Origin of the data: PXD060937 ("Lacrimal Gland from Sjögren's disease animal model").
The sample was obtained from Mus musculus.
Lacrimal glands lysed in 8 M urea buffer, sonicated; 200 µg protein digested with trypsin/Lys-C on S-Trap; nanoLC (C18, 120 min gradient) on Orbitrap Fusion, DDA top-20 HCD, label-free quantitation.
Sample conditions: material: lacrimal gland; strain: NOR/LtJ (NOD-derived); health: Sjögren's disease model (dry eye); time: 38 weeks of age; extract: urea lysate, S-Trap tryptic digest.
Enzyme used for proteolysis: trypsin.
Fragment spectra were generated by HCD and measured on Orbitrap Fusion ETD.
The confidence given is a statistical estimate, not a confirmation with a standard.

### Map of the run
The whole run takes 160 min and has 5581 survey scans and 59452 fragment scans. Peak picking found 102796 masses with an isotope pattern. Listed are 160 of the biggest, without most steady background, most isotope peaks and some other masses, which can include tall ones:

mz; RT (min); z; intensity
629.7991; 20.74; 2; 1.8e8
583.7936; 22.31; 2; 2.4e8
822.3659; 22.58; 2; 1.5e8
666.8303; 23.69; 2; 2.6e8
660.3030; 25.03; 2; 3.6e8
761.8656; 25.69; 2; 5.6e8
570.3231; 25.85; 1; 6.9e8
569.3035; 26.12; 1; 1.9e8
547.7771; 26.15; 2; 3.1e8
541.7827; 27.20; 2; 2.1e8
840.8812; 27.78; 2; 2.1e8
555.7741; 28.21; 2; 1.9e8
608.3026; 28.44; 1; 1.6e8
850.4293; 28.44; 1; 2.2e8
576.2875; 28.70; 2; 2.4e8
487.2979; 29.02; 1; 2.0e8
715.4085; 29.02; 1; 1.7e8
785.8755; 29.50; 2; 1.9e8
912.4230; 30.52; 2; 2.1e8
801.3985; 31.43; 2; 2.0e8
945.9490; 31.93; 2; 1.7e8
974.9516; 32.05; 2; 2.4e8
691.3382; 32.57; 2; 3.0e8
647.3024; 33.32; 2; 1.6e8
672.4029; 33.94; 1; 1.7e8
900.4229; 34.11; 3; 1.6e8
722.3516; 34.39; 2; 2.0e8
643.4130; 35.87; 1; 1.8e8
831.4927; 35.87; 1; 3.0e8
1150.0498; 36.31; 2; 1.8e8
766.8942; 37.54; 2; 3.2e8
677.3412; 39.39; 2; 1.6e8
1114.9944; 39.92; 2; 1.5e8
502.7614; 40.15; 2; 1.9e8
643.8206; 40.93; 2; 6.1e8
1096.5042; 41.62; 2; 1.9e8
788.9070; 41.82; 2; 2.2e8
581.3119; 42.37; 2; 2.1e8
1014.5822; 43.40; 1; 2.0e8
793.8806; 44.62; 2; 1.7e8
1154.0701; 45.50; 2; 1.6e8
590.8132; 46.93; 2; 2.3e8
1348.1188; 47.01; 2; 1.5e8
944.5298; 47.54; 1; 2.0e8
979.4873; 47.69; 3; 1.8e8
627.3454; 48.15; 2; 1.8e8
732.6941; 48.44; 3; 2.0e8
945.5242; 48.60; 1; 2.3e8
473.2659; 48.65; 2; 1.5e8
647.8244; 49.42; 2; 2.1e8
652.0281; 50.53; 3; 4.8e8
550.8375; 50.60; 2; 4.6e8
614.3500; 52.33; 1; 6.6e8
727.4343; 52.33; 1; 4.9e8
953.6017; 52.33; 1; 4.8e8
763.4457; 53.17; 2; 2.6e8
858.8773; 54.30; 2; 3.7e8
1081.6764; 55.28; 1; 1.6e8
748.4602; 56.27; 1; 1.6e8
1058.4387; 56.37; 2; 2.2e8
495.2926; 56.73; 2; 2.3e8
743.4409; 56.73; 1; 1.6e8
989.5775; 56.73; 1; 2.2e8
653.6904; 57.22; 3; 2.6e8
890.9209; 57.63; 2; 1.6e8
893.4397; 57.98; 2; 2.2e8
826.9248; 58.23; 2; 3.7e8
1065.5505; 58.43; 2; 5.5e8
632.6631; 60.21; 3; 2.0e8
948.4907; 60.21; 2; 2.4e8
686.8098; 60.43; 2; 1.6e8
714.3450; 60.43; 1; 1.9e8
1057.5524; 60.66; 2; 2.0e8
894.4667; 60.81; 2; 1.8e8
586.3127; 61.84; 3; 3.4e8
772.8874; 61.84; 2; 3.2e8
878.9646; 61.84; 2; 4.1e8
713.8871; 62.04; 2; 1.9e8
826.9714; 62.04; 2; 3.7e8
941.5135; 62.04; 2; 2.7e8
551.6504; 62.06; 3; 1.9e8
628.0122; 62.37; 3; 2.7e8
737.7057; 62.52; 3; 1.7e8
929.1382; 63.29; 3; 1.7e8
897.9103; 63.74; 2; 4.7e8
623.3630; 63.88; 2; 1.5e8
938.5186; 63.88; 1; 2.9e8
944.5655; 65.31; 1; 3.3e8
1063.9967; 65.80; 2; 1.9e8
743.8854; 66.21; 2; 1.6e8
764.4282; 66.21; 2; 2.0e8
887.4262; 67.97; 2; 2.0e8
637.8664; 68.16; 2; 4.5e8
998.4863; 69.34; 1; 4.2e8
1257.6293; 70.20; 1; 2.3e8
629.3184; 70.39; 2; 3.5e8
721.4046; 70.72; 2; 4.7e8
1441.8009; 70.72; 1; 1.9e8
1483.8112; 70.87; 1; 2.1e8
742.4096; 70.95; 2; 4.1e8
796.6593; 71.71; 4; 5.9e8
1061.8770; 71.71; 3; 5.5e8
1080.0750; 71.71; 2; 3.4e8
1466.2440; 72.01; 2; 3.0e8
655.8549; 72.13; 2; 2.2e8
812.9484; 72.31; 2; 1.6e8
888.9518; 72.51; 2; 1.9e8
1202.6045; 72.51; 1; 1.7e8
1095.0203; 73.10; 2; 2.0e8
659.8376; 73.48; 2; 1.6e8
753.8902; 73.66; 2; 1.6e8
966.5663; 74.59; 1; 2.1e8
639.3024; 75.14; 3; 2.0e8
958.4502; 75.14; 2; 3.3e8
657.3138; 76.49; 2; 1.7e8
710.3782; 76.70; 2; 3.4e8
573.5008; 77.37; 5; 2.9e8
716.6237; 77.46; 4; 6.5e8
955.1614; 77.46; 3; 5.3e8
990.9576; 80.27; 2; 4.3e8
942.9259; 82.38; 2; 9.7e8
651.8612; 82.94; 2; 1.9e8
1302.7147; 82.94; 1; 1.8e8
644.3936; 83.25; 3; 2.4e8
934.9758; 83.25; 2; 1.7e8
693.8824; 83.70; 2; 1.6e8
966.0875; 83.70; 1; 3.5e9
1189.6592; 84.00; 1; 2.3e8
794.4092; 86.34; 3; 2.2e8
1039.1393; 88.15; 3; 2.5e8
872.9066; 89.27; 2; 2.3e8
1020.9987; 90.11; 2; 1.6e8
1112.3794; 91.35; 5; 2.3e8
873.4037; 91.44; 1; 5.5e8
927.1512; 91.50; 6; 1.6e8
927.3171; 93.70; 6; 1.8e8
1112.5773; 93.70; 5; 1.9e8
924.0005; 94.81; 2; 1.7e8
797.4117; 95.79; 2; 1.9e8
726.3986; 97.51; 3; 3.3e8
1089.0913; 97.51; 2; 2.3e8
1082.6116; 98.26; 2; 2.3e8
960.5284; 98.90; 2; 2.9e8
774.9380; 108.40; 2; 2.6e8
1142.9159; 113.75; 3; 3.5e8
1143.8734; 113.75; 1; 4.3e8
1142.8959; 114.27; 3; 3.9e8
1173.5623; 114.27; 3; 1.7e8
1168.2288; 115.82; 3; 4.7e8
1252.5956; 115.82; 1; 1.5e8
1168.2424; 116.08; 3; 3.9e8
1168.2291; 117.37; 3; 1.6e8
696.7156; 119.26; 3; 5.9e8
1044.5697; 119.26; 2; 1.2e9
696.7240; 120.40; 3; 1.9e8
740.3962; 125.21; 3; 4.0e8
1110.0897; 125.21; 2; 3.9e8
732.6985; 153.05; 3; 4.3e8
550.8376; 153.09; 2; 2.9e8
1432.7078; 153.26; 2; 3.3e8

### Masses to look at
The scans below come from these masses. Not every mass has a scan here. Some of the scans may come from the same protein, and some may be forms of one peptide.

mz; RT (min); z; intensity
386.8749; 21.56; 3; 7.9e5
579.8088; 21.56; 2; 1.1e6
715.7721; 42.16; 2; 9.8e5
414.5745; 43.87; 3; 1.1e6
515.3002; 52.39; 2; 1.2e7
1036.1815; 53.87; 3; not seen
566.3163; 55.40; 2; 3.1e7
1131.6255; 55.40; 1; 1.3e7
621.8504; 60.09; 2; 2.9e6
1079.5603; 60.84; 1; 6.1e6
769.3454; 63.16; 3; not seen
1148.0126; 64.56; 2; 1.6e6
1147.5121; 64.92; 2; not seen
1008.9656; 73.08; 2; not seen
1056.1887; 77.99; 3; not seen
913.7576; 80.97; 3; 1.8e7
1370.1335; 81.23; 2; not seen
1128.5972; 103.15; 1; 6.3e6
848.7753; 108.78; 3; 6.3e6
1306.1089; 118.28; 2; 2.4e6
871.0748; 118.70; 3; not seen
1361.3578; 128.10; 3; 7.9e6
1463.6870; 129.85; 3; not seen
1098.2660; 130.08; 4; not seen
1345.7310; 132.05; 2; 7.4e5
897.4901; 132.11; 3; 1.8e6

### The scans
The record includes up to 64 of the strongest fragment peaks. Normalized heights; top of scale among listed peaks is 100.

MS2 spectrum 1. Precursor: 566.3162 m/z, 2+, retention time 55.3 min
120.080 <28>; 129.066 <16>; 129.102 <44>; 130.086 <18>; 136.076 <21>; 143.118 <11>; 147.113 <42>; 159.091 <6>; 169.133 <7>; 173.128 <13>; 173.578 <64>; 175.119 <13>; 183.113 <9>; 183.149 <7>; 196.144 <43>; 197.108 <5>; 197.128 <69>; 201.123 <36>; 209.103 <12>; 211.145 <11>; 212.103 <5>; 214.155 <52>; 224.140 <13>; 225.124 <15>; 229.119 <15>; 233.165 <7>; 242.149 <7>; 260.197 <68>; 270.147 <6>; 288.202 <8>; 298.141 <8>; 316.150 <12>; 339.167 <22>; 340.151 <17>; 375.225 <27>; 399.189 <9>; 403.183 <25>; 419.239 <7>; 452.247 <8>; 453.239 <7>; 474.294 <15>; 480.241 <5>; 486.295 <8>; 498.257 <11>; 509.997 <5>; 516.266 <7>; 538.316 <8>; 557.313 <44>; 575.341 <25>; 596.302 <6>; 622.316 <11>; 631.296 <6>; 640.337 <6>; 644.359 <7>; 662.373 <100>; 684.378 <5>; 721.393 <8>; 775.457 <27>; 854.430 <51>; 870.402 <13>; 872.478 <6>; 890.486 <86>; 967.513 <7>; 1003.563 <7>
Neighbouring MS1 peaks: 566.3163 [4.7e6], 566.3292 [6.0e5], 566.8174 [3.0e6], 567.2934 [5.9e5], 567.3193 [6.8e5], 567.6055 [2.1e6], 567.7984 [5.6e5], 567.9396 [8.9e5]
Matched peaks: 147.11 (y1); 260.20 (y2); 375.23 (y3); 474.29 (y4); 575.34 (y5); 662.37 (y6); 775.46 (y7); 890.49 (y8); 1003.56 (y9); 242.15 (b2); 129.10 (y1-H2O); 130.09 (y1-NH3); 644.36 (y6-H2O); 872.48 (y8-H2O); 224.14 (b2-H2O); 225.12 (b2-NH3); 339.17 (b3-H2O); 340.15 (b3-NH3); 452.25 (b4-H2O); 453.24 (b4-NH3); 640.34 (b6-H2O); 854.43 (b8-H2O); 967.51 (b9-H2O); 214.16 (a2); 557.31 (precursor-H2O++); 173.13 (internal-LS-CO); 183.11 (internal-LS-H2O); 201.12 (internal-LS); 229.12 (internal-ID); 298.14 (internal-DLS-H2O); 316.15 (internal-DLS); 403.18 (internal-STVD)
Call: QIDLSTVDLK
Probability: 0.99

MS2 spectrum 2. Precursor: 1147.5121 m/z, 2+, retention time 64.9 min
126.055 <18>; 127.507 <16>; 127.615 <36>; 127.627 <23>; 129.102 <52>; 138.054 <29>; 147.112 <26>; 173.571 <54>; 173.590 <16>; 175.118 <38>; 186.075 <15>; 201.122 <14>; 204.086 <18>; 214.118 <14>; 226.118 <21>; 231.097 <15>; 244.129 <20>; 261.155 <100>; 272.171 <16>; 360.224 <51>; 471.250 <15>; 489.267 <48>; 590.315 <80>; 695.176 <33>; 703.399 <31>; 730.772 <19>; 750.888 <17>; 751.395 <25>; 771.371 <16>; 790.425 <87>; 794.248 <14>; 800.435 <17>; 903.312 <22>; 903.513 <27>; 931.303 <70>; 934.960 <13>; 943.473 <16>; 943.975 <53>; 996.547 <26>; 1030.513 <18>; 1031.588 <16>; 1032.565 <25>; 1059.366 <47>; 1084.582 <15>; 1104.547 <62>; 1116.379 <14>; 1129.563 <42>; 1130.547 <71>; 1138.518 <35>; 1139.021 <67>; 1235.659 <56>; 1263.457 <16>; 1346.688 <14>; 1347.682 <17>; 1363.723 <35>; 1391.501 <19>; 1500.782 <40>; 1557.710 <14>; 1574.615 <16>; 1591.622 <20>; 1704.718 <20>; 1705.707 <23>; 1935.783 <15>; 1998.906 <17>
Matched peaks: 147.11 (y1); 261.16 (y2); 360.22 (y3); 489.27 (y4); 590.32 (y5); 703.40 (y6); 903.51 (y8); 1031.59 (y9); 1235.66 (y11); 1363.72 (y12); 1500.78 (y13); 750.89 (y13++); 800.44 (y14++); 943.47 (y18++); 695.18 (b8); 794.25 (b9); 931.30 (b10); 1059.37 (b11); 1116.38 (b12); 1263.46 (b13); 1391.50 (b14); 1591.62 (b16); 1704.72 (b17); 129.10 (y1-H2O); 244.13 (y2-NH3); 471.25 (y4-H2O); 1346.69 (y12-NH3); 934.96 (y18-NH3++); 730.77 (b15-H2O++); 1574.62 (b16-NH3); 903.31 (a10); 1138.52 (precursor-H2O++); 1139.02 (precursor-NH3++); 201.12 (internal-SL); 214.12 (internal-VN); 231.10 (internal-TE); 751.40 (y13++ isotope); 1347.68 (y12-NH3 isotope); 1705.71 (b17 isotope)
Call: C[+45.9877]SGN[+0.9840]GGGDVHQGFQSLLTEVNK
Probability: 0.90

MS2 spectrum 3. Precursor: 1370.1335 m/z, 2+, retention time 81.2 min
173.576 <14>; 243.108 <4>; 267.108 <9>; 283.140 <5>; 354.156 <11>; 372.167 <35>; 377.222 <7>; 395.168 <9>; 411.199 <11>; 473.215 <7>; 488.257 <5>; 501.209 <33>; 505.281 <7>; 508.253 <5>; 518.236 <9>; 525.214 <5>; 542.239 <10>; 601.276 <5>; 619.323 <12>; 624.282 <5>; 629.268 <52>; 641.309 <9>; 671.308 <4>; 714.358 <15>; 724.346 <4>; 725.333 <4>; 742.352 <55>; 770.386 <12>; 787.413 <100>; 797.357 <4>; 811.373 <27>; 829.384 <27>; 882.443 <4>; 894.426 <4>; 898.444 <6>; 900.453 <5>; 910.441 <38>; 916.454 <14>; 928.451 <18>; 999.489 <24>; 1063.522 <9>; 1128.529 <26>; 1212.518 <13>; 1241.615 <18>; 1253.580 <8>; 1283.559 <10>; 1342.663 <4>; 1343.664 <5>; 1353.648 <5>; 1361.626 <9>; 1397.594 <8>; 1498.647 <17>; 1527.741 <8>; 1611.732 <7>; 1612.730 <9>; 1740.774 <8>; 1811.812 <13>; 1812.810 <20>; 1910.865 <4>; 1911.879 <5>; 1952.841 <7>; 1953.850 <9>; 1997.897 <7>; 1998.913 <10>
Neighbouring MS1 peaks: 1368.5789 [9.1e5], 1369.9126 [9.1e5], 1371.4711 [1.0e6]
Matched peaks: 377.22 (y3); 505.28 (y4); 619.32 (y5); 787.41 (y7); 916.45 (y8); 1063.52 (y9); 1212.52 (y10); 1283.56 (y11); 1397.59 (y12); 1498.65 (y13); 1611.73 (y14); 1740.77 (y15); 1811.81 (y16); 1910.87 (y17); 1997.90 (y18); 372.17 (b3); 501.21 (b4); 629.27 (b5); 742.35 (b6); 829.38 (b7); 928.45 (b8); 999.49 (b9); 1128.53 (b10); 1241.62 (b11); 1342.66 (b12); 1527.74 (b14); 1952.84 (b17); 488.26 (y4-NH3); 770.39 (y7-NH3); 898.44 (y8-H2O); 797.36 (y14-H2O++); 354.16 (b3-H2O); 724.35 (b6-H2O); 811.37 (b7-H2O); 910.44 (b8-H2O); 473.22 (a4); 601.28 (a5); 714.36 (a6); 900.45 (a8); 1361.63 (precursor-NH3++); 243.11 (internal-NQ); 267.11 (internal-HE); 283.14 (internal-PAN); 395.17 (internal-HEQ); 411.20 (internal-PANQ); 508.25 (internal-HEQL); 542.24 (internal-PANQM); 641.31 (internal-PANQMV); 1343.66 (b12 isotope); 1612.73 (y14 isotope); 1812.81 (y16 isotope); 1911.88 (y17 isotope); 1953.85 (b17 isotope); 1998.91 (y18 isotope)
Call: AYHEQLSVAEITNAC[+45.9877]FEPANQMVK
Probability: 0.99

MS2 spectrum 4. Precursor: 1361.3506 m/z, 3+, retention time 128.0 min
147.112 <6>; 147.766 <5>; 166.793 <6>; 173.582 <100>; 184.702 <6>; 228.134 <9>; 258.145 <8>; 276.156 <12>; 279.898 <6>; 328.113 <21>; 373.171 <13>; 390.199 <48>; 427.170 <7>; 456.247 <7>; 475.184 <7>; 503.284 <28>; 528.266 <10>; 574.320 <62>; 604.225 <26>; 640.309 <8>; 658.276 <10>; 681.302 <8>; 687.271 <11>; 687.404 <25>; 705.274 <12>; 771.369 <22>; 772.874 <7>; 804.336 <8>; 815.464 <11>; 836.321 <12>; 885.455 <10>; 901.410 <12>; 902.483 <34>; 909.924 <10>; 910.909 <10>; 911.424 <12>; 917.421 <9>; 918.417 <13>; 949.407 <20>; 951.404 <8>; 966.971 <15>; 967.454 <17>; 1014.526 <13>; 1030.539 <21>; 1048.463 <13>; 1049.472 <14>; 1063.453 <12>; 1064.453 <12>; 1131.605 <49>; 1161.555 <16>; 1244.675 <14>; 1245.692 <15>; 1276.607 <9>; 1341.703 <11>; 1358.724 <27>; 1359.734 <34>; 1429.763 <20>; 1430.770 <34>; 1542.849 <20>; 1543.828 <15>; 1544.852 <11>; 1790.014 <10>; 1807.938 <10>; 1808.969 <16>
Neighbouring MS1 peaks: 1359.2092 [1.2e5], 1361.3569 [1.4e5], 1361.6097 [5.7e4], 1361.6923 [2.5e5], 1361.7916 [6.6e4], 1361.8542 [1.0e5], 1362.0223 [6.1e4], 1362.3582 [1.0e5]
Matched peaks: 147.11 (y1); 276.16 (y2); 390.20 (y3); 503.28 (y4); 574.32 (y5); 687.40 (y6); 815.46 (y7); 902.48 (y8); 1030.54 (y9); 1131.61 (y10); 1244.68 (y11); 1358.72 (y12); 1429.76 (y13); 1542.85 (y14); 917.42 (b8); 1048.46 (b9); 1161.56 (b10); 258.15 (y2-H2O); 373.17 (y3-NH3); 885.46 (y8-NH3); 1341.70 (y12-NH3); 228.13 (internal-LN); 328.11 (internal-PDD); 475.18 (internal-PDDF); 604.23 (internal-PDDFE); 705.27 (internal-PDDFET); 1049.47 (b9 isotope); 1359.73 (y12 isotope); 1430.77 (y13 isotope)
Call: IVPDDFETMLNSNIN[+0.9840]DLLMVTYLANLTQSQIALNEK
Probability: 0.15
Could also be: IVPDDFETMLNSN[+0.9840]INDLLMVTYLANLTQSQIALNEK, probability 0.15; IVPDDFETMLNSNINDLLMVTYLANLTQSQIALNEK isolated at M+1, probability 0.15; IVPDDFETMLN[+0.9840]SNINDLLMVTYLANLTQSQIALNEK, probability 0.10

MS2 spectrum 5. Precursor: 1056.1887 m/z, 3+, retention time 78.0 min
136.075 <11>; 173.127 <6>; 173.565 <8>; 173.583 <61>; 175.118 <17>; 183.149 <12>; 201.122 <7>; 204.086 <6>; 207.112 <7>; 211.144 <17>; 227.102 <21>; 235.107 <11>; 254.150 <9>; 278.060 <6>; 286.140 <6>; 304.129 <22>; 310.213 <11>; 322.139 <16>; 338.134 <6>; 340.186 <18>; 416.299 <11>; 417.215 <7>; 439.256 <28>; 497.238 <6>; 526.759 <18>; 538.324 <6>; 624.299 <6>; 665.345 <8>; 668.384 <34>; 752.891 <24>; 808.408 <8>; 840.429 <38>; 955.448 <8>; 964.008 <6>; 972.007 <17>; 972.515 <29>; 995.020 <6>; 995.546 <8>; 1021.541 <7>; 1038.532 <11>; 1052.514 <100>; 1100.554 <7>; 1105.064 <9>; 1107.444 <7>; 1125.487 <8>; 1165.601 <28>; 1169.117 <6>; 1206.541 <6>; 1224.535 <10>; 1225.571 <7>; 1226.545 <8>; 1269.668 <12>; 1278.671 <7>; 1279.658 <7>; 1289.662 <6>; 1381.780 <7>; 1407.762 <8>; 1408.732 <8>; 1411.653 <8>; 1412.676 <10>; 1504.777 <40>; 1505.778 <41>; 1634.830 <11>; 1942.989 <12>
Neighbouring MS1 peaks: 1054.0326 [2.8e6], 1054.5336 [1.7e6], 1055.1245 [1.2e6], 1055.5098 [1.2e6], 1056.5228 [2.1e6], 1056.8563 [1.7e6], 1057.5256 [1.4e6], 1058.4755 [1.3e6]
Matched peaks: 175.12 (y1); 416.30 (y3); 668.38 (y5); 840.43 (y7); 955.45 (y8); 1052.51 (y9); 526.76 (y9++); 1165.60 (y10); 1278.67 (y11); 1504.78 (y13); 752.89 (y13++); 1942.99 (y17); 972.01 (y17++); 1021.54 (y18++); 235.11 (b2); 322.14 (b3); 1125.49 (b10); 1224.54 (b11); 808.41 (y14-H2O++); 304.13 (b3-H2O); 417.22 (b4-H2O); 1107.44 (b10-H2O); 1206.54 (b11-H2O); 207.11 (a2); 173.13 (internal-SI-CO); 183.15 (internal-PI-CO); 201.12 (internal-SI); 211.14 (internal-PI); 227.10 (internal-EP); 278.06 (internal-C[+45.9877]Q); 286.14 (internal-N[+0.9840]GI); 310.21 (internal-IVP); 340.19 (internal-PEI); 439.26 (internal-PIVE); 665.35 (internal-PIVEPE); 136.08 (imm Y); 972.52 (y17++ isotope); 1505.78 (y13 isotope)
Call: YASIC[+45.9877]QQN[+0.9840]GIVPIVEPEILPDGDHDLKR
Probability: 0.80
Could also be: YASIC[+45.9877]Q[+0.9840]QNGIVPIVEPEILPDGDHDLKR, probability 0.05

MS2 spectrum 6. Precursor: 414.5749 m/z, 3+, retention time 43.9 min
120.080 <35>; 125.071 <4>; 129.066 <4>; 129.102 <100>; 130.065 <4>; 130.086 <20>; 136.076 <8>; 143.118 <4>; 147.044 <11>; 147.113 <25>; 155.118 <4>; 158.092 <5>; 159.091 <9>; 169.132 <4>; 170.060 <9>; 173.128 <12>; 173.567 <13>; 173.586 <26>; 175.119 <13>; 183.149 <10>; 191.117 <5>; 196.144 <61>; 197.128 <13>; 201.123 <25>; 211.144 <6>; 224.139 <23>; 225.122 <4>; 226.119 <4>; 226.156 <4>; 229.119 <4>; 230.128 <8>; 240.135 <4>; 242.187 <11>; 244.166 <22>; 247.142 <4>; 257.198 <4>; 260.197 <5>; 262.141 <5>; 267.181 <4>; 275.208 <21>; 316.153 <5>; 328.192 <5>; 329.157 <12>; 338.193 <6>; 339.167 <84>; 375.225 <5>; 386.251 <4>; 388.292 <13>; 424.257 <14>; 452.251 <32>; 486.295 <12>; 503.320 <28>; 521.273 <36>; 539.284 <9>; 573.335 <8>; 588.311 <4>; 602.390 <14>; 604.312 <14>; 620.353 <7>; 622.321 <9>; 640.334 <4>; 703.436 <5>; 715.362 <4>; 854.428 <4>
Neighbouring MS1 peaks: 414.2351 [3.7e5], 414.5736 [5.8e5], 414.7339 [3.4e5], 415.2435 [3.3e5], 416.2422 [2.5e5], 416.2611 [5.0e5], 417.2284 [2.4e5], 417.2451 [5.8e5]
Matched peaks: 147.11 (y1); 275.21 (y2); 388.29 (y3); 503.32 (y4); 602.39 (y5); 703.44 (y6); 539.28 (b5); 640.33 (b6); 854.43 (b8); 129.10 (y1-H2O); 130.09 (y1-NH3); 257.20 (y2-H2O); 486.30 (y4-NH3); 224.14 (b2-H2O); 225.12 (b2-NH3); 339.17 (b3-H2O); 452.25 (b4-H2O); 521.27 (b5-H2O); 622.32 (b6-H2O); 316.15 (internal-TVD)
Call: QIDLS[-18.0106]TVDLKK
Probability: 0.45
Could also be: QID[-18.0106]LSTVDLKK, probability 0.40
The fragments leave the site open.

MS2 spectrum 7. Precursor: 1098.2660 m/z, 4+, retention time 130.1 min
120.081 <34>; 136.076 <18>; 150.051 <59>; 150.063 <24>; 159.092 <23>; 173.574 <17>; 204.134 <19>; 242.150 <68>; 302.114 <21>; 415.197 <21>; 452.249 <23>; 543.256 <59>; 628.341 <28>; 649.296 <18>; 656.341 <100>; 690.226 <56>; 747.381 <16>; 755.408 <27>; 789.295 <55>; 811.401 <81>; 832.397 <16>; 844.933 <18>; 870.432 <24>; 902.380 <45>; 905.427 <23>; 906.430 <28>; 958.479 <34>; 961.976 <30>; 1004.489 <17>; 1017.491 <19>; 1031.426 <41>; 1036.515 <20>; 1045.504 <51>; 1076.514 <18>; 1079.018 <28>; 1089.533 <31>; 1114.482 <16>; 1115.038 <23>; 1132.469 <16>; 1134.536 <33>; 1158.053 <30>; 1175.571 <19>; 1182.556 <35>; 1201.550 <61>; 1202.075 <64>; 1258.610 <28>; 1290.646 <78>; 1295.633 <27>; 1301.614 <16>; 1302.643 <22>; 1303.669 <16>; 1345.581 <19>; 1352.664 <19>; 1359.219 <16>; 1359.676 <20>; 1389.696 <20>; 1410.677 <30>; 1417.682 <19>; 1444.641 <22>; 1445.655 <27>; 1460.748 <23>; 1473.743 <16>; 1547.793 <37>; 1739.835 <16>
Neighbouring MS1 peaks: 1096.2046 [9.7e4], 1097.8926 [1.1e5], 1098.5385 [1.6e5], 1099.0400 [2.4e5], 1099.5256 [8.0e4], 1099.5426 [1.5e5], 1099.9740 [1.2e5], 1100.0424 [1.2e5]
Matched peaks: 204.13 (y2); 452.25 (y4); 811.40 (y7); 958.48 (y8); 1045.50 (y9); 1182.56 (y10); 1295.63 (y11); 1410.68 (y12); 905.43 (y16++); 961.98 (y17++); 1079.02 (y19++); 1158.05 (y21++); 1201.55 (y22++); 1301.61 (y24++); 242.15 (b2); 543.26 (b4); 656.34 (b5); 1345.58 (b11); 1444.64 (b12); 302.11 (internal-WD); 415.20 (internal-WDI); 690.23 (internal-PGEC[+45.9877]QE); 120.08 (imm F); 159.09 (imm W); 1445.66 (b12 isotope)
Call: LQWDIPGEC[+45.9877]QEVIETSLSSASFLANDVDLHSFPFDTFGK isolated at M+1
Probability: 0.99

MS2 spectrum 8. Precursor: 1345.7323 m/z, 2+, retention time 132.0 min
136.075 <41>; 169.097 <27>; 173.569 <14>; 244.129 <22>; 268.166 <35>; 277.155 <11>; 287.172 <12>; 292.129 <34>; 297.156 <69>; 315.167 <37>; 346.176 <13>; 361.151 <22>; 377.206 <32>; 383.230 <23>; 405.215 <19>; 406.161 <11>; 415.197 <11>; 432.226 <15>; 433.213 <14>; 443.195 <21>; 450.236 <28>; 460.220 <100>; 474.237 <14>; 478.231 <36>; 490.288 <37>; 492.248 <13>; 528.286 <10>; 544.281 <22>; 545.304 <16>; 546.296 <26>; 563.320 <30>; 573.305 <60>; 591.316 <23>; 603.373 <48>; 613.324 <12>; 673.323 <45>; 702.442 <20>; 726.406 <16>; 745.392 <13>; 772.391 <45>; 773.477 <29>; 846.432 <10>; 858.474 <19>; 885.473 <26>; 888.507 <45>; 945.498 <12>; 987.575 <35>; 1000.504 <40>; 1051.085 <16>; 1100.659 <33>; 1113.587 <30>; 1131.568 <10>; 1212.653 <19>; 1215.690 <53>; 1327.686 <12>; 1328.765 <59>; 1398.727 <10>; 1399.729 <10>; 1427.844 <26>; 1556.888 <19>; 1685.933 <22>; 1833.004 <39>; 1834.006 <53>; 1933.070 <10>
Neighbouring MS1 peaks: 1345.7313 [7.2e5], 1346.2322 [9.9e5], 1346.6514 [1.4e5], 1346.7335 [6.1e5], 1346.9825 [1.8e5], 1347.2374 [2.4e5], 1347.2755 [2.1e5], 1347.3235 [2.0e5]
Matched peaks: 377.21 (y3); 490.29 (y4); 603.37 (y5); 702.44 (y6); 773.48 (y7); 888.51 (y8); 987.58 (y9); 1100.66 (y10); 1215.69 (y11); 1328.77 (y12); 1427.84 (y13); 1556.89 (y14); 1685.93 (y15); 1833.00 (y16); 244.13 (b3); 315.17 (b4); 478.23 (b5); 591.32 (b6); 858.47 (b9); 169.10 (b2-H2O); 297.16 (b4-H2O); 460.22 (b5-H2O); 573.31 (b6-H2O); 287.17 (a4); 450.24 (a5); 563.32 (a6); 268.17 (internal-PAV); 277.16 (internal-YL); 292.13 (internal-GAY); 405.22 (internal-GAYL); 406.16 (internal-FEE); 544.28 (internal-PAVFE); 673.32 (internal-PAVFEE); 136.08 (imm Y); 1834.01 (y16 isotope)
Call: SVGAYLPAVFEEVLDLVDAVILTEK
Probability: 0.99

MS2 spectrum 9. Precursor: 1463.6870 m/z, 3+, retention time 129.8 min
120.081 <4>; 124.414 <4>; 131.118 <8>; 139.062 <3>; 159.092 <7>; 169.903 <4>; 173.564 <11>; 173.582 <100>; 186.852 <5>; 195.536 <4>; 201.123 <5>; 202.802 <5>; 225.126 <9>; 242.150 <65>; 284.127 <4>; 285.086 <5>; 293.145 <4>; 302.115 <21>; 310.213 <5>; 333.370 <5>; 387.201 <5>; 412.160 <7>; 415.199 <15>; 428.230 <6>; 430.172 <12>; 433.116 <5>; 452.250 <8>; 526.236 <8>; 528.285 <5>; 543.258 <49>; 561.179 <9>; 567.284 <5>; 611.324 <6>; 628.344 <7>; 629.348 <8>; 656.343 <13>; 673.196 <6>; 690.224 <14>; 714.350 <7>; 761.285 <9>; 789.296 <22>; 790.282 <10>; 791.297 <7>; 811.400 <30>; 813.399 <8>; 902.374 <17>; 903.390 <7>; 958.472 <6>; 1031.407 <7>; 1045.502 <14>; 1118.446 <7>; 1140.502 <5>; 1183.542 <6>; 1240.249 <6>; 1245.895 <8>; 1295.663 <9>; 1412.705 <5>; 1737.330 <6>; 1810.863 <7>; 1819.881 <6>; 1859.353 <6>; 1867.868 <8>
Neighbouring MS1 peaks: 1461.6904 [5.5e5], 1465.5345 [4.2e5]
Matched peaks: 452.25 (y4); 567.28 (y5); 714.35 (y6); 811.40 (y7); 958.47 (y8); 1045.50 (y9); 1295.66 (y11); 242.15 (b2); 428.23 (b3); 543.26 (b4); 656.34 (b5); 225.13 (b2-NH3); 526.24 (b4-NH3); 628.34 (a5); 284.13 (internal-PGE); 415.20 (internal-WDI); 430.17 (internal-QWD); 561.18 (internal-PGEC[+45.9877]Q); 690.22 (internal-PGEC[+45.9877]QE); 120.08 (imm F); 159.09 (imm W)
Call: LQWDIPGEC[+45.9877]QEVIETSLSSASFLANDVDLHSFPFDTFGK
Probability: 0.90

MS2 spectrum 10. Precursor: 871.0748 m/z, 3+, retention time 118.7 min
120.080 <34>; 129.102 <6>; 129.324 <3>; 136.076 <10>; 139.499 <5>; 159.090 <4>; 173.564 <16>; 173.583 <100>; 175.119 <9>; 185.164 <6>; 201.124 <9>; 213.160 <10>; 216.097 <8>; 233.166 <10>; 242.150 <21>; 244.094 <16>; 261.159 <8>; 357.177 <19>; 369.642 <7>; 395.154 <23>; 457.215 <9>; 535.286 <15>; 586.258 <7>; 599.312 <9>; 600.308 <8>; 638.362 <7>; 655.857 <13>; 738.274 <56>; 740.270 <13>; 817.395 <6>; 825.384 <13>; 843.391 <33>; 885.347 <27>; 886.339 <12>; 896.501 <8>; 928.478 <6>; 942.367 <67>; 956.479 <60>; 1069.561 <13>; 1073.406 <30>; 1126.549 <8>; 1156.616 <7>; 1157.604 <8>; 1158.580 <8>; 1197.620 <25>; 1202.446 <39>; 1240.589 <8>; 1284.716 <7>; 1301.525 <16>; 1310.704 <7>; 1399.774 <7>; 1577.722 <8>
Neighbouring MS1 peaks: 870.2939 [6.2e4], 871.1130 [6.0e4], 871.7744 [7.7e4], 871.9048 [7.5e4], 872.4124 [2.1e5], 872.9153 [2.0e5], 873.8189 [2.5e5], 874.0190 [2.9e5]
Matched peaks: 175.12 (y1); 395.15 (y3); 738.27 (y6); 369.64 (y6++); 885.35 (y7); 942.37 (y8); 1073.41 (y9); 1202.45 (y10); 1301.53 (y11); 843.39 (b8); 956.48 (b9); 1069.56 (b10); 1197.62 (b11); 1310.70 (b12); 825.38 (b8-H2O); 928.48 (a9); 185.16 (internal-VI-CO); 213.16 (internal-VI); 242.15 (internal-IQ); 457.22 (internal-PMLD); 586.26 (internal-PMLDE); 120.08 (imm F)
Call: APMLDESVIIQLVEMGFPMDAC[+45.9877]R
Probability: 0.99

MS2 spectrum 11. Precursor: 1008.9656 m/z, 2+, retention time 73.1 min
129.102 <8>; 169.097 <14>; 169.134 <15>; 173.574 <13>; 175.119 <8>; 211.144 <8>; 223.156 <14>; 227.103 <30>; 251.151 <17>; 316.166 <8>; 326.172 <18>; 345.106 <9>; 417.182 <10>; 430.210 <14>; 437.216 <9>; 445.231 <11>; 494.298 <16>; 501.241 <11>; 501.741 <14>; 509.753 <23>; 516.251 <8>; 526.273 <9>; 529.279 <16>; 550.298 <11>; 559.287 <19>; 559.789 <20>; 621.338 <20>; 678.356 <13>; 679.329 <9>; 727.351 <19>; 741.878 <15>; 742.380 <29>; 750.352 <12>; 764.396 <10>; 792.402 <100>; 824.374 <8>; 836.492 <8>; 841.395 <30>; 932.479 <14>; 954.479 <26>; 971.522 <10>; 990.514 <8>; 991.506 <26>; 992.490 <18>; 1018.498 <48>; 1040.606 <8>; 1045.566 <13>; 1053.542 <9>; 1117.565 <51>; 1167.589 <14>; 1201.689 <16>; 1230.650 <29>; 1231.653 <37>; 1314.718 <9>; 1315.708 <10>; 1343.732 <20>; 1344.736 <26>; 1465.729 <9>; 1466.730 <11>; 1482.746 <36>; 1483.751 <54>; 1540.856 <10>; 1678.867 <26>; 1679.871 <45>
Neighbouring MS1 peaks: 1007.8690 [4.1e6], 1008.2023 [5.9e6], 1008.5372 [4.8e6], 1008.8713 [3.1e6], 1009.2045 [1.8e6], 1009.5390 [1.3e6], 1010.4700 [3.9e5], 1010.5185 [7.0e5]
Matched peaks: no assignments
Call: no confident match
A peptide near this m/z would explain some peaks: HIADLAGNPEVILPVPAFNVINGGSHAGNK, 3+, precursor 1007.87. Ions: 251.15 (b2); 437.22 (b4); 526.27 (y5); 550.30 (b5); 621.34 (b6); 678.36 (b7); 727.35 (y8); 792.40 (b8); 841.40 (y9); 954.48 (y10); 1018.50 (b10); 1053.54 (y11); 1117.57 (b11); 1167.59 (y12); 1230.65 (b12); 1343.73 (b13); 1482.75 (y15); 1678.87 (y17)

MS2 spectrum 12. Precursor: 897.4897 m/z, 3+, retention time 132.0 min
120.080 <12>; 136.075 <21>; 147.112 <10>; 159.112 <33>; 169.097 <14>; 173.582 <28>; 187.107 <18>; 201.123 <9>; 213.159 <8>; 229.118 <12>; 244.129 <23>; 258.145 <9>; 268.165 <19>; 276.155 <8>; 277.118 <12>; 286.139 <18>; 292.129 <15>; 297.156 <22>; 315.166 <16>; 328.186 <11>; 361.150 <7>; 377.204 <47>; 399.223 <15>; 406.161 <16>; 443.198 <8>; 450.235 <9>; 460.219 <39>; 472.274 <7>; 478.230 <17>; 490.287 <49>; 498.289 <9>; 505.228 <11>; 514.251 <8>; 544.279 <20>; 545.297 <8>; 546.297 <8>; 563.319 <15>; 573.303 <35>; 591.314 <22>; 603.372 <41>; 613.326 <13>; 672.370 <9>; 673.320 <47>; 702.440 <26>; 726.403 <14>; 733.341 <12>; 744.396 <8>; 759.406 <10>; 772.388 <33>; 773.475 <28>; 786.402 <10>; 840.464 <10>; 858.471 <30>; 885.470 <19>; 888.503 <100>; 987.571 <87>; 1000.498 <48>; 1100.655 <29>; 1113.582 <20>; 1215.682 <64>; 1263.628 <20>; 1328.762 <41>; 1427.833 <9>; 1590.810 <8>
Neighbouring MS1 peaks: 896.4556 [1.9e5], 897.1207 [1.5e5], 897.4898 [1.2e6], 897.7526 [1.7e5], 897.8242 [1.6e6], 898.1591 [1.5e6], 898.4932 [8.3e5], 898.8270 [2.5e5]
Same neutral mass as scan 8, in a different charge state and at about the same time. The peaks in common include that scan's y6, y7, y8, y9, y10, y11, y12 and y13.
Matched peaks: 147.11 (y1); 276.16 (y2); 377.20 (y3); 490.29 (y4); 603.37 (y5); 702.44 (y6); 773.48 (y7); 888.50 (y8); 987.57 (y9); 1100.66 (y10); 1215.68 (y11); 1328.76 (y12); 1427.83 (y13); 187.11 (b2); 244.13 (b3); 315.17 (b4); 478.23 (b5); 591.31 (b6); 759.41 (b8); 858.47 (b9); 1263.63 (b12); 1590.81 (b15); 258.15 (y2-H2O); 472.27 (y4-H2O); 169.10 (b2-H2O); 297.16 (b4-H2O); 460.22 (b5-H2O); 573.30 (b6-H2O); 840.46 (b9-H2O); 159.11 (a2); 450.24 (a5); 563.32 (a6); 201.12 (internal-EV-CO); 213.16 (internal-VL); 229.12 (internal-EV); 268.17 (internal-PAV); 277.12 (internal-FE); 286.14 (internal-VDA); 292.13 (internal-GAY); 328.19 (internal-VLD); 399.22 (internal-LVDA); 406.16 (internal-FEE); 505.23 (internal-VFEE); 544.28 (internal-PAVFE); 673.32 (internal-PAVFEE); 120.08 (imm F); 136.08 (imm Y)
Call: SVGAYLPAVFEEVLDLVDAVILTEK
Probability: 0.99

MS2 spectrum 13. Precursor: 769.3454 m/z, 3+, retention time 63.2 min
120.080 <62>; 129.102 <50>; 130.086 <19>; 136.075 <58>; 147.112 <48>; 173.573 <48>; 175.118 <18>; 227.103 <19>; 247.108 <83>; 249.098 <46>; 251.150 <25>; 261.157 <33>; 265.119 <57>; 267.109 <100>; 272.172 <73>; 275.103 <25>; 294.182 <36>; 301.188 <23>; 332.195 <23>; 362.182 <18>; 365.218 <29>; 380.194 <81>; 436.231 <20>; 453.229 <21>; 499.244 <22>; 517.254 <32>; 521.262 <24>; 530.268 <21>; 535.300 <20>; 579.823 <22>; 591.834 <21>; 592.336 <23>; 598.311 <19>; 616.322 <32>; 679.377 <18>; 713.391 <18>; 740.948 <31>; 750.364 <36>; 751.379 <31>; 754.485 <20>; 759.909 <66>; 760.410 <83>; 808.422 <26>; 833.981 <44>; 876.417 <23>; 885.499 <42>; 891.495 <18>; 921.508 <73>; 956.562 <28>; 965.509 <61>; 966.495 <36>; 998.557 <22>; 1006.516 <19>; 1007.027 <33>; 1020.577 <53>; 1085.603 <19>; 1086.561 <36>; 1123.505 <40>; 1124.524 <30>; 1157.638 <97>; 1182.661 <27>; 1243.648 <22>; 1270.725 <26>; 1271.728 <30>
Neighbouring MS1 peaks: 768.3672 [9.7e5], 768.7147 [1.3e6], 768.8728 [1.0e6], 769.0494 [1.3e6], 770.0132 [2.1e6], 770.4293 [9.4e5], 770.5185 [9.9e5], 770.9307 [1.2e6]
Matched peaks: 147.11 (y1); 261.16 (y2); 876.42 (y8); 1086.56 (y10); 453.23 (b4); 750.36 (b7); 129.10 (y1-H2O); 130.09 (y1-NH3); 120.08 (imm F)
Call: AHIMPAEFSSC[+45.9877]PLNSDEAVNK
Probability: 0.90

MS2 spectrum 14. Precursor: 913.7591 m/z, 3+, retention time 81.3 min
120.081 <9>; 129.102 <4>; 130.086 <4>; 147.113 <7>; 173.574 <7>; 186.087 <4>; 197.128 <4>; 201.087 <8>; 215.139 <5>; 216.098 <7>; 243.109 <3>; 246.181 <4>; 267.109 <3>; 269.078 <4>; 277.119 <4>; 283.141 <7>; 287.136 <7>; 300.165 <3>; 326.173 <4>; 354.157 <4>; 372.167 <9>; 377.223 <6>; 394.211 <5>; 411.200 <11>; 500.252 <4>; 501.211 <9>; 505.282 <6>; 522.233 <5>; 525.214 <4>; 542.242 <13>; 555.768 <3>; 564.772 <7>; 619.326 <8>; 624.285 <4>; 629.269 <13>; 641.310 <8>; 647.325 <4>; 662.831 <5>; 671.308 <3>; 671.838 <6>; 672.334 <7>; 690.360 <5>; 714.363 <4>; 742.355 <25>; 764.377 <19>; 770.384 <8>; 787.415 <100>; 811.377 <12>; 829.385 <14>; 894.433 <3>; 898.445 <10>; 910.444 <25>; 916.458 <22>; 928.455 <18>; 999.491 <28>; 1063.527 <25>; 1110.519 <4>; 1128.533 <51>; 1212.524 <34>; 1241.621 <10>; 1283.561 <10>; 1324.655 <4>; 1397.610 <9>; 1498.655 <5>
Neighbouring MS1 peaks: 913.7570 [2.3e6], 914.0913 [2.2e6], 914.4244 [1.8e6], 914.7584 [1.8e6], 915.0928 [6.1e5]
Same neutral mass as scan 3, at another charge and at about the same time. Recurring here: that scan's y5, y7, y8, y9, y10, y11, y12 and y13.
Matched peaks: 147.11 (y1); 246.18 (y2); 377.22 (y3); 505.28 (y4); 619.33 (y5); 690.36 (y6); 787.42 (y7); 394.21 (y7++); 916.46 (y8); 1063.53 (y9); 1212.52 (y10); 1283.56 (y11); 1397.61 (y12); 1498.66 (y13); 372.17 (b3); 501.21 (b4); 629.27 (b5); 742.36 (b6); 829.39 (b7); 928.46 (b8); 999.49 (b9); 500.25 (b9++); 1128.53 (b10); 564.77 (b10++); 1241.62 (b11); 671.84 (b12++); 764.38 (b14++); 129.10 (y1-H2O); 130.09 (y1-NH3); 770.38 (y7-NH3); 898.45 (y8-H2O); 354.16 (b3-H2O); 811.38 (b7-H2O); 910.44 (b8-H2O); 1110.52 (b10-H2O); 555.77 (b10-H2O++); 1324.66 (b12-H2O); 662.83 (b12-H2O++); 714.36 (a6); 186.09 (internal-NA); 197.13 (internal-IT-H2O); 201.09 (internal-AE); 215.14 (internal-IT); 216.10 (internal-TN); 243.11 (internal-NQ); 267.11 (internal-HE); 277.12 (internal-FE); 283.14 (internal-PAN); 287.14 (internal-TNA); 411.20 (internal-PANQ); 542.24 (internal-PANQM); 641.31 (internal-PANQMV); 120.08 (imm F); 672.33 (b12++ isotope)
Call: AYHEQLSVAEITNAC[+45.9877]FEPANQMVK
Probability: 0.99

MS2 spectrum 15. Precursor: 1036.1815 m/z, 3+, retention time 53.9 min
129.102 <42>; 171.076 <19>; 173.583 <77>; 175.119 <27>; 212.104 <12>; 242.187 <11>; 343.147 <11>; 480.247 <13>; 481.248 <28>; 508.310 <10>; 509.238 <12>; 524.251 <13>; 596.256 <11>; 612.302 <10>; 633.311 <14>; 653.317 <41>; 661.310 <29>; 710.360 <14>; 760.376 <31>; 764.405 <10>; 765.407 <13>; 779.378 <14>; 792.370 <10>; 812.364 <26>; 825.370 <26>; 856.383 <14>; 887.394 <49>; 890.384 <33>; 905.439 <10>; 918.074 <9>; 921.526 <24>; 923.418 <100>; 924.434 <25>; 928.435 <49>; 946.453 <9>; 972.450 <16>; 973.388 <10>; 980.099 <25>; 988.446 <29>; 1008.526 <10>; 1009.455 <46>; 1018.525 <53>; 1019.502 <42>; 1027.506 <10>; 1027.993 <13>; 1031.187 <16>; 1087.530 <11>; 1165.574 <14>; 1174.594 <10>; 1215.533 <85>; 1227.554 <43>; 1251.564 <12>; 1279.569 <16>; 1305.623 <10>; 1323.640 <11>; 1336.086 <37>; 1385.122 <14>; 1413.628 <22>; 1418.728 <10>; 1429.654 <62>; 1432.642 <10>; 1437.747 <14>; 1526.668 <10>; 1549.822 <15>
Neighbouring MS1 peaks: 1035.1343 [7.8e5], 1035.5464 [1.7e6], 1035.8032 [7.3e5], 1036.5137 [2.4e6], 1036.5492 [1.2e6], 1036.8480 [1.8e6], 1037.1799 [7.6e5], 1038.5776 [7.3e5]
Matched peaks: 596.26 (y5); 887.39 (y8); 988.45 (y9); 1429.65 (y13); 779.38 (y14++); 524.25 (b5); 661.31 (b6); 760.38 (b7); 1165.57 (b10); 1323.64 (b12); 1549.82 (b14); 129.10 (y1-H2O); 1027.51 (y19-NH3++); 905.44 (b8-H2O); 1018.53 (b9-H2O); 1305.62 (b12-H2O); 653.32 (b12-H2O++); 1418.73 (b13-H2O); 343.15 (internal-PNM)
Call: ALSDHHVYLEGTLLKPNMVTPGHAC[+45.9877]TQK
Probability: 0.90

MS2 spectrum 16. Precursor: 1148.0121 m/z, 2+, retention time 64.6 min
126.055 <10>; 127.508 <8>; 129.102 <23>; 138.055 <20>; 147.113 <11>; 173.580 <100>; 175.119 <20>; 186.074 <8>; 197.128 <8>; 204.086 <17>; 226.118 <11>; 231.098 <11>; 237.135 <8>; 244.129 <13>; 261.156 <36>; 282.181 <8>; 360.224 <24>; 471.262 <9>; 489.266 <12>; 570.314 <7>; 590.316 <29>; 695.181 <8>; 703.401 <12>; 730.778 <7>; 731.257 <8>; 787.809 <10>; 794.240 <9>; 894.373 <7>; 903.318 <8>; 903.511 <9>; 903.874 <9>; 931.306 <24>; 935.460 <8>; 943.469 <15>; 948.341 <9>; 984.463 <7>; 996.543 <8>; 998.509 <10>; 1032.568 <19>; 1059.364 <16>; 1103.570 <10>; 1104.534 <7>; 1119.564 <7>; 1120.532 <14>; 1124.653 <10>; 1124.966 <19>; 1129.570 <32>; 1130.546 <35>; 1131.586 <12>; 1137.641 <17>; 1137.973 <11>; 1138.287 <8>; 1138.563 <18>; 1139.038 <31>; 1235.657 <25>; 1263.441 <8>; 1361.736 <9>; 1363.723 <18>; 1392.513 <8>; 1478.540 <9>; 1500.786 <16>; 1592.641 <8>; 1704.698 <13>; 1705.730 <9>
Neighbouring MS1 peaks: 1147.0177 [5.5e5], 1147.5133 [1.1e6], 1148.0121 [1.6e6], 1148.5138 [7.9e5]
Relative to scan 2, the neutral mass is about 1.00 Da heavier. The peaks in common include that scan's y4, y5, y6, y8, y11, y12, y13 and y18++. Shifted by that mass: that scan's b14 to 1392.51, b16 to 1592.64, b17 to 1705.73.
Matched peaks: 147.11 (y1); 261.16 (y2); 360.22 (y3); 489.27 (y4); 590.32 (y5); 703.40 (y6); 903.51 (y8); 1235.66 (y11); 1363.72 (y12); 1500.79 (y13); 943.47 (y18++); 1392.51 (b14); 1592.64 (b16); 1705.73 (b17); 903.87 (b18++); 129.10 (y1-H2O); 244.13 (y2-NH3); 471.26 (y4-H2O); 787.81 (b16-H2O++)
Call: C[+47.9847]SGNGGGDVHQGFQSLLTEVNK
Probability: 0.80

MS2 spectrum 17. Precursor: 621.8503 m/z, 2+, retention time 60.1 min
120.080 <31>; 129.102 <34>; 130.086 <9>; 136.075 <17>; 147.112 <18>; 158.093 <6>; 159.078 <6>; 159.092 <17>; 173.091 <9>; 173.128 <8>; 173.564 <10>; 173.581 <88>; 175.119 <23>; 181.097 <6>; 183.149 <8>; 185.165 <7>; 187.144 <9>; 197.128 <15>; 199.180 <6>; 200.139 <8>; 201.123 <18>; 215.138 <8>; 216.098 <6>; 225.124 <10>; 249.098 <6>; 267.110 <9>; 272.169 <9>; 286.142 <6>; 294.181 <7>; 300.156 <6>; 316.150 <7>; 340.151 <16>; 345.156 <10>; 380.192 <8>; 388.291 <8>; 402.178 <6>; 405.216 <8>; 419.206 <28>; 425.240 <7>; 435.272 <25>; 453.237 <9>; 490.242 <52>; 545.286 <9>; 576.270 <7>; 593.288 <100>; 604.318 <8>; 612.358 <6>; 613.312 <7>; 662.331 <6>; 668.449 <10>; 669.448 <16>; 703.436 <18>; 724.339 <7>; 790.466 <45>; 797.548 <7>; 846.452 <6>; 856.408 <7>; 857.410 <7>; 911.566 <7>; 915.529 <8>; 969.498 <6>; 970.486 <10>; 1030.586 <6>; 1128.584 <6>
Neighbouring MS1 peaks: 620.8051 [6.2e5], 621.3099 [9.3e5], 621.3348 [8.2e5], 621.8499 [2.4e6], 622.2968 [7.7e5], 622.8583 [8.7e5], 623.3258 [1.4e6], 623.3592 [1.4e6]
Matched peaks: 147.11 (y1); 388.29 (y3); 703.44 (y6); 790.47 (y7); 225.12 (b2); 340.15 (b3); 453.24 (b4); 129.10 (y1-H2O); 130.09 (y1-NH3); 197.13 (a2); 425.24 (a4)
Call: [-17.0265]-QIDLSTVDLKK
Probability: 0.99

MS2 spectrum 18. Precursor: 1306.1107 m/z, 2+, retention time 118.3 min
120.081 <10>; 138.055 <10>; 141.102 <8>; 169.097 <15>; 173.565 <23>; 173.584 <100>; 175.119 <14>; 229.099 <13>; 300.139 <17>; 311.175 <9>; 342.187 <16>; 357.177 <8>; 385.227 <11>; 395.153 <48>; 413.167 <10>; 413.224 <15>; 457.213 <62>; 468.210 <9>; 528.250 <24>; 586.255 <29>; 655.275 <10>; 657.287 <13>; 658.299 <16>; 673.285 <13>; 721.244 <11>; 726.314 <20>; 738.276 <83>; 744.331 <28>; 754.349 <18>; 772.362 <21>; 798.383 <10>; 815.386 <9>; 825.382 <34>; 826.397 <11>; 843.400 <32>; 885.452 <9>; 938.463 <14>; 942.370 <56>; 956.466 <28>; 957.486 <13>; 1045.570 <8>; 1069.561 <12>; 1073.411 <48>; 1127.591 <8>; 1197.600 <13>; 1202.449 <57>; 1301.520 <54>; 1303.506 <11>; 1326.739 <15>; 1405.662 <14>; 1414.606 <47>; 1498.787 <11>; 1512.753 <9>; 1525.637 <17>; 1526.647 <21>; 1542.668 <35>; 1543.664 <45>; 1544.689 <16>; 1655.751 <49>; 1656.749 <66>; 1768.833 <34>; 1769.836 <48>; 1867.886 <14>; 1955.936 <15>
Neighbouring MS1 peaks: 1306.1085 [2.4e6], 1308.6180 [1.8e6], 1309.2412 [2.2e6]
The same neutral mass as scan 10, at another charge and at about the same time. The peaks in common include scan 10's b11, y1, y3, y6, y8, y9, y10 and y11.
Matched peaks: 175.12 (y1); 395.15 (y3); 738.28 (y6); 942.37 (y8); 1073.41 (y9); 1202.45 (y10); 1301.52 (y11); 1414.61 (y12); 1542.67 (y13); 1655.75 (y14); 1768.83 (y15); 1867.89 (y16); 169.10 (b2); 300.14 (b3); 413.22 (b4); 528.25 (b5); 657.29 (b6); 744.33 (b7); 843.40 (b8); 956.47 (b9); 1069.56 (b10); 1197.60 (b11); 721.24 (y6-NH3); 1525.64 (y13-NH3); 726.31 (b7-H2O); 825.38 (b8-H2O); 938.46 (b9-H2O); 141.10 (a2); 385.23 (a4); 229.10 (internal-PM); 342.19 (internal-PML); 457.21 (internal-PMLD); 586.26 (internal-PMLDE); 673.29 (internal-PMLDES); 120.08 (imm F); 1526.65 (y13-NH3 isotope); 1543.66 (y13 isotope); 1656.75 (y14 isotope); 1769.84 (y15 isotope)
Call: APMLDESVIIQLVEMGFPMDAC[+45.9877]R
Probability: 0.99

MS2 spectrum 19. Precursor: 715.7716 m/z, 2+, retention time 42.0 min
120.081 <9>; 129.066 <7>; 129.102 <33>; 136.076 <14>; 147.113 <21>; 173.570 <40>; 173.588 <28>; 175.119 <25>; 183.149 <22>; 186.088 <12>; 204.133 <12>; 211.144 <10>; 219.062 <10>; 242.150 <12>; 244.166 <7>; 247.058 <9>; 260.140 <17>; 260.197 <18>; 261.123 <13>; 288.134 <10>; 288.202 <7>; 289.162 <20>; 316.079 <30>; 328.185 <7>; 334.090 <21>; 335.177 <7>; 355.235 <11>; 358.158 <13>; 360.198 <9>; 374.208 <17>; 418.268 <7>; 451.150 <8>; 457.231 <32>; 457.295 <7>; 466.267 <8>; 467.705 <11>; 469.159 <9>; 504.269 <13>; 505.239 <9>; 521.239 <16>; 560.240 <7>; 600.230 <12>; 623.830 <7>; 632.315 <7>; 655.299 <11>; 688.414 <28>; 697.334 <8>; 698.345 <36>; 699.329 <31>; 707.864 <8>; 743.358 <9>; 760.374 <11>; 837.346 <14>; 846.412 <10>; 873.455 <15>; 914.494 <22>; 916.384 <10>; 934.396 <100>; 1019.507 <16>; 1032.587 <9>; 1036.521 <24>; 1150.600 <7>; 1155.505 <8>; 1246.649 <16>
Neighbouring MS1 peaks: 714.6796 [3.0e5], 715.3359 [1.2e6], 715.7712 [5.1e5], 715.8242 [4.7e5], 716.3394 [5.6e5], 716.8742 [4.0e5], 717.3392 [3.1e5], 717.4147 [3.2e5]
Matched peaks: 147.11 (y1); 204.13 (y2); 335.18 (y3); 521.24 (y5); 837.35 (y9); 934.40 (y10); 467.71 (y10++); 247.06 (b2); 334.09 (b3); 129.10 (y1-H2O); 916.38 (y10-H2O); 316.08 (b3-H2O); 219.06 (a2); 136.08 (imm Y)
Call: C[+45.9877]PSYPGSGDGEMGK
Probability: 0.99
Likely also present: GQPIYIQFSNHK, 2+, precursor 716.37. Ions: 186.09 (b2); 632.32 (y5); 760.37 (y6); 873.46 (y7); 1036.52 (y8)

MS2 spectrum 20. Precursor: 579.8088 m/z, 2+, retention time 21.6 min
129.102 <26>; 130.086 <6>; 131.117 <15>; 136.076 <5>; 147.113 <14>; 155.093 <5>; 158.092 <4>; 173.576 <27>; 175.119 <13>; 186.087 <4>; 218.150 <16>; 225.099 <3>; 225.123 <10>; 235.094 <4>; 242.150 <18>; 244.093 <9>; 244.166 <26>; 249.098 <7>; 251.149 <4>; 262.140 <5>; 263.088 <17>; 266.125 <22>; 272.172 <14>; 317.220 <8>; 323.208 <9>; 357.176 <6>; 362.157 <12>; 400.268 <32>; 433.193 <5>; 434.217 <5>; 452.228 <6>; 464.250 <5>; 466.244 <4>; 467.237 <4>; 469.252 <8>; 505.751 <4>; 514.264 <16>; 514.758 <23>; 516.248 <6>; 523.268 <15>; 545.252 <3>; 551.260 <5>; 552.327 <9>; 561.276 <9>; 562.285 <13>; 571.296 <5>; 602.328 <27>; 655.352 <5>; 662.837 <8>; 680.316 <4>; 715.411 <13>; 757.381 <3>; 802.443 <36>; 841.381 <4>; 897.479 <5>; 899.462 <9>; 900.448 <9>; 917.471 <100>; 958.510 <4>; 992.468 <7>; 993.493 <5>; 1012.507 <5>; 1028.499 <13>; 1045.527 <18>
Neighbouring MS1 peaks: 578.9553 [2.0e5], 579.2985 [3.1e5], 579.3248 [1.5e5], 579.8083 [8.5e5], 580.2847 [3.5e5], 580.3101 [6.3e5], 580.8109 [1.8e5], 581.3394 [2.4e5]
Matched peaks: 175.12 (y1); 272.17 (y2); 400.27 (y3); 602.33 (y5); 715.41 (y6); 802.44 (y7); 917.47 (y8); 1045.53 (y9); 523.27 (y9++); 242.15 (b2); 357.18 (b3); 158.09 (y1-NH3); 899.46 (y8-H2O); 900.45 (y8-NH3); 1028.50 (y9-NH3); 514.26 (y9-H2O++); 514.76 (y9-NH3++); 225.12 (b2-NH3); 571.30 (precursor-NH3++); 244.09 (internal-QD)
Call: IQDSLSDKPR
Probability: 0.99

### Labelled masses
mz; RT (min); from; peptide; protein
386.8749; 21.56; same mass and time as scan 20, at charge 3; IQDSLSDKPR; Pon3
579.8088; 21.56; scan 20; IQDSLSDKPR; Pon3
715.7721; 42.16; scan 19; C[+45.9877]PSYPGSGDGEMGK; Gmds
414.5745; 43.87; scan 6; QIDLS[-18.0106]TVDLKK (site uncertain); Manf
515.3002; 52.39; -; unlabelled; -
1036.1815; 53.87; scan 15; ALSDHHVYLEGTLLKPNMVTPGHAC[+45.9877]TQK; Aldoa
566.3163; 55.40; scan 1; QIDLSTVDLK; Manf
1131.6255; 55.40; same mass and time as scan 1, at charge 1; QIDLSTVDLK; Manf
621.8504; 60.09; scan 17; [-17.0265]-QIDLSTVDLKK; Manf
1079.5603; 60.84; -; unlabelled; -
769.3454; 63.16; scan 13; AHIMPAEFSSC[+45.9877]PLNSDEAVNK; Ester hydrolase C11orf54 homolog (Q91V76)
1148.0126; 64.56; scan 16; C[+47.9847]SGNGGGDVHQGFQSLLTEVNK (uncertain); Serpinb6, if the peptide is right
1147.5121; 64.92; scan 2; C[+45.9877]SGN[+0.9840]GGGDVHQGFQSLLTEVNK; Serpinb6
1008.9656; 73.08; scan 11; unlabelled; -
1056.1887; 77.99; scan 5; YASIC[+45.9877]QQN[+0.9840]GIVPIVEPEILPDGDHDLKR (uncertain); Aldoa (or a close relative)
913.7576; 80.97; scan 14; AYHEQLSVAEITNAC[+45.9877]FEPANQMVK; Tuba1a (or a close relative)
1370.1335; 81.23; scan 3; AYHEQLSVAEITNAC[+45.9877]FEPANQMVK; Tuba1a (or a close relative)
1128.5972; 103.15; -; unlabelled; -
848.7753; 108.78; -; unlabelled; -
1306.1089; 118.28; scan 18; APMLDESVIIQLVEMGFPMDAC[+45.9877]R; a variant or close relative of Usp5
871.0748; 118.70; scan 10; APMLDESVIIQLVEMGFPMDAC[+45.9877]R; a variant or close relative of Usp5
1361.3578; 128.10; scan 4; IVPDDFETMLNSNIN[+0.9840]DLLMVTYLANLTQSQIALNEK (only a guess); Eif3f, if the peptide is right
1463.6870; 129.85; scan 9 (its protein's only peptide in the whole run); LQWDIPGEC[+45.9877]QEVIETSLSSASFLANDVDLHSFPFDTFGK; Cpt1a (rests on one peptide)
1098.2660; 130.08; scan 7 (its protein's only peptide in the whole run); LQWDIPGEC[+45.9877]QEVIETSLSSASFLANDVDLHSFPFDTFGK isolated at M+1; Cpt1a (rests on one peptide)
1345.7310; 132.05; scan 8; SVGAYLPAVFEEVLDLVDAVILTEK; Mvp
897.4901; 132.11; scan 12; SVGAYLPAVFEEVLDLVDAVILTEK; Mvp

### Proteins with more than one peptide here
- Scans 1, 6 and 17: 2 peptides of Mesencephalic astrocyte-derived neurotrophic factor (Manf, Q9CXI5). These scans cover residues 121-131 of its 179 residues.
- Scans 5 and 15: 2 peptides of Fructose-bisphosphate aldolase A (Aldoa, P05064). These scans cover residues 174-201 and 216-243 of its 364 residues. 1 of the peptides could also come from a close relative.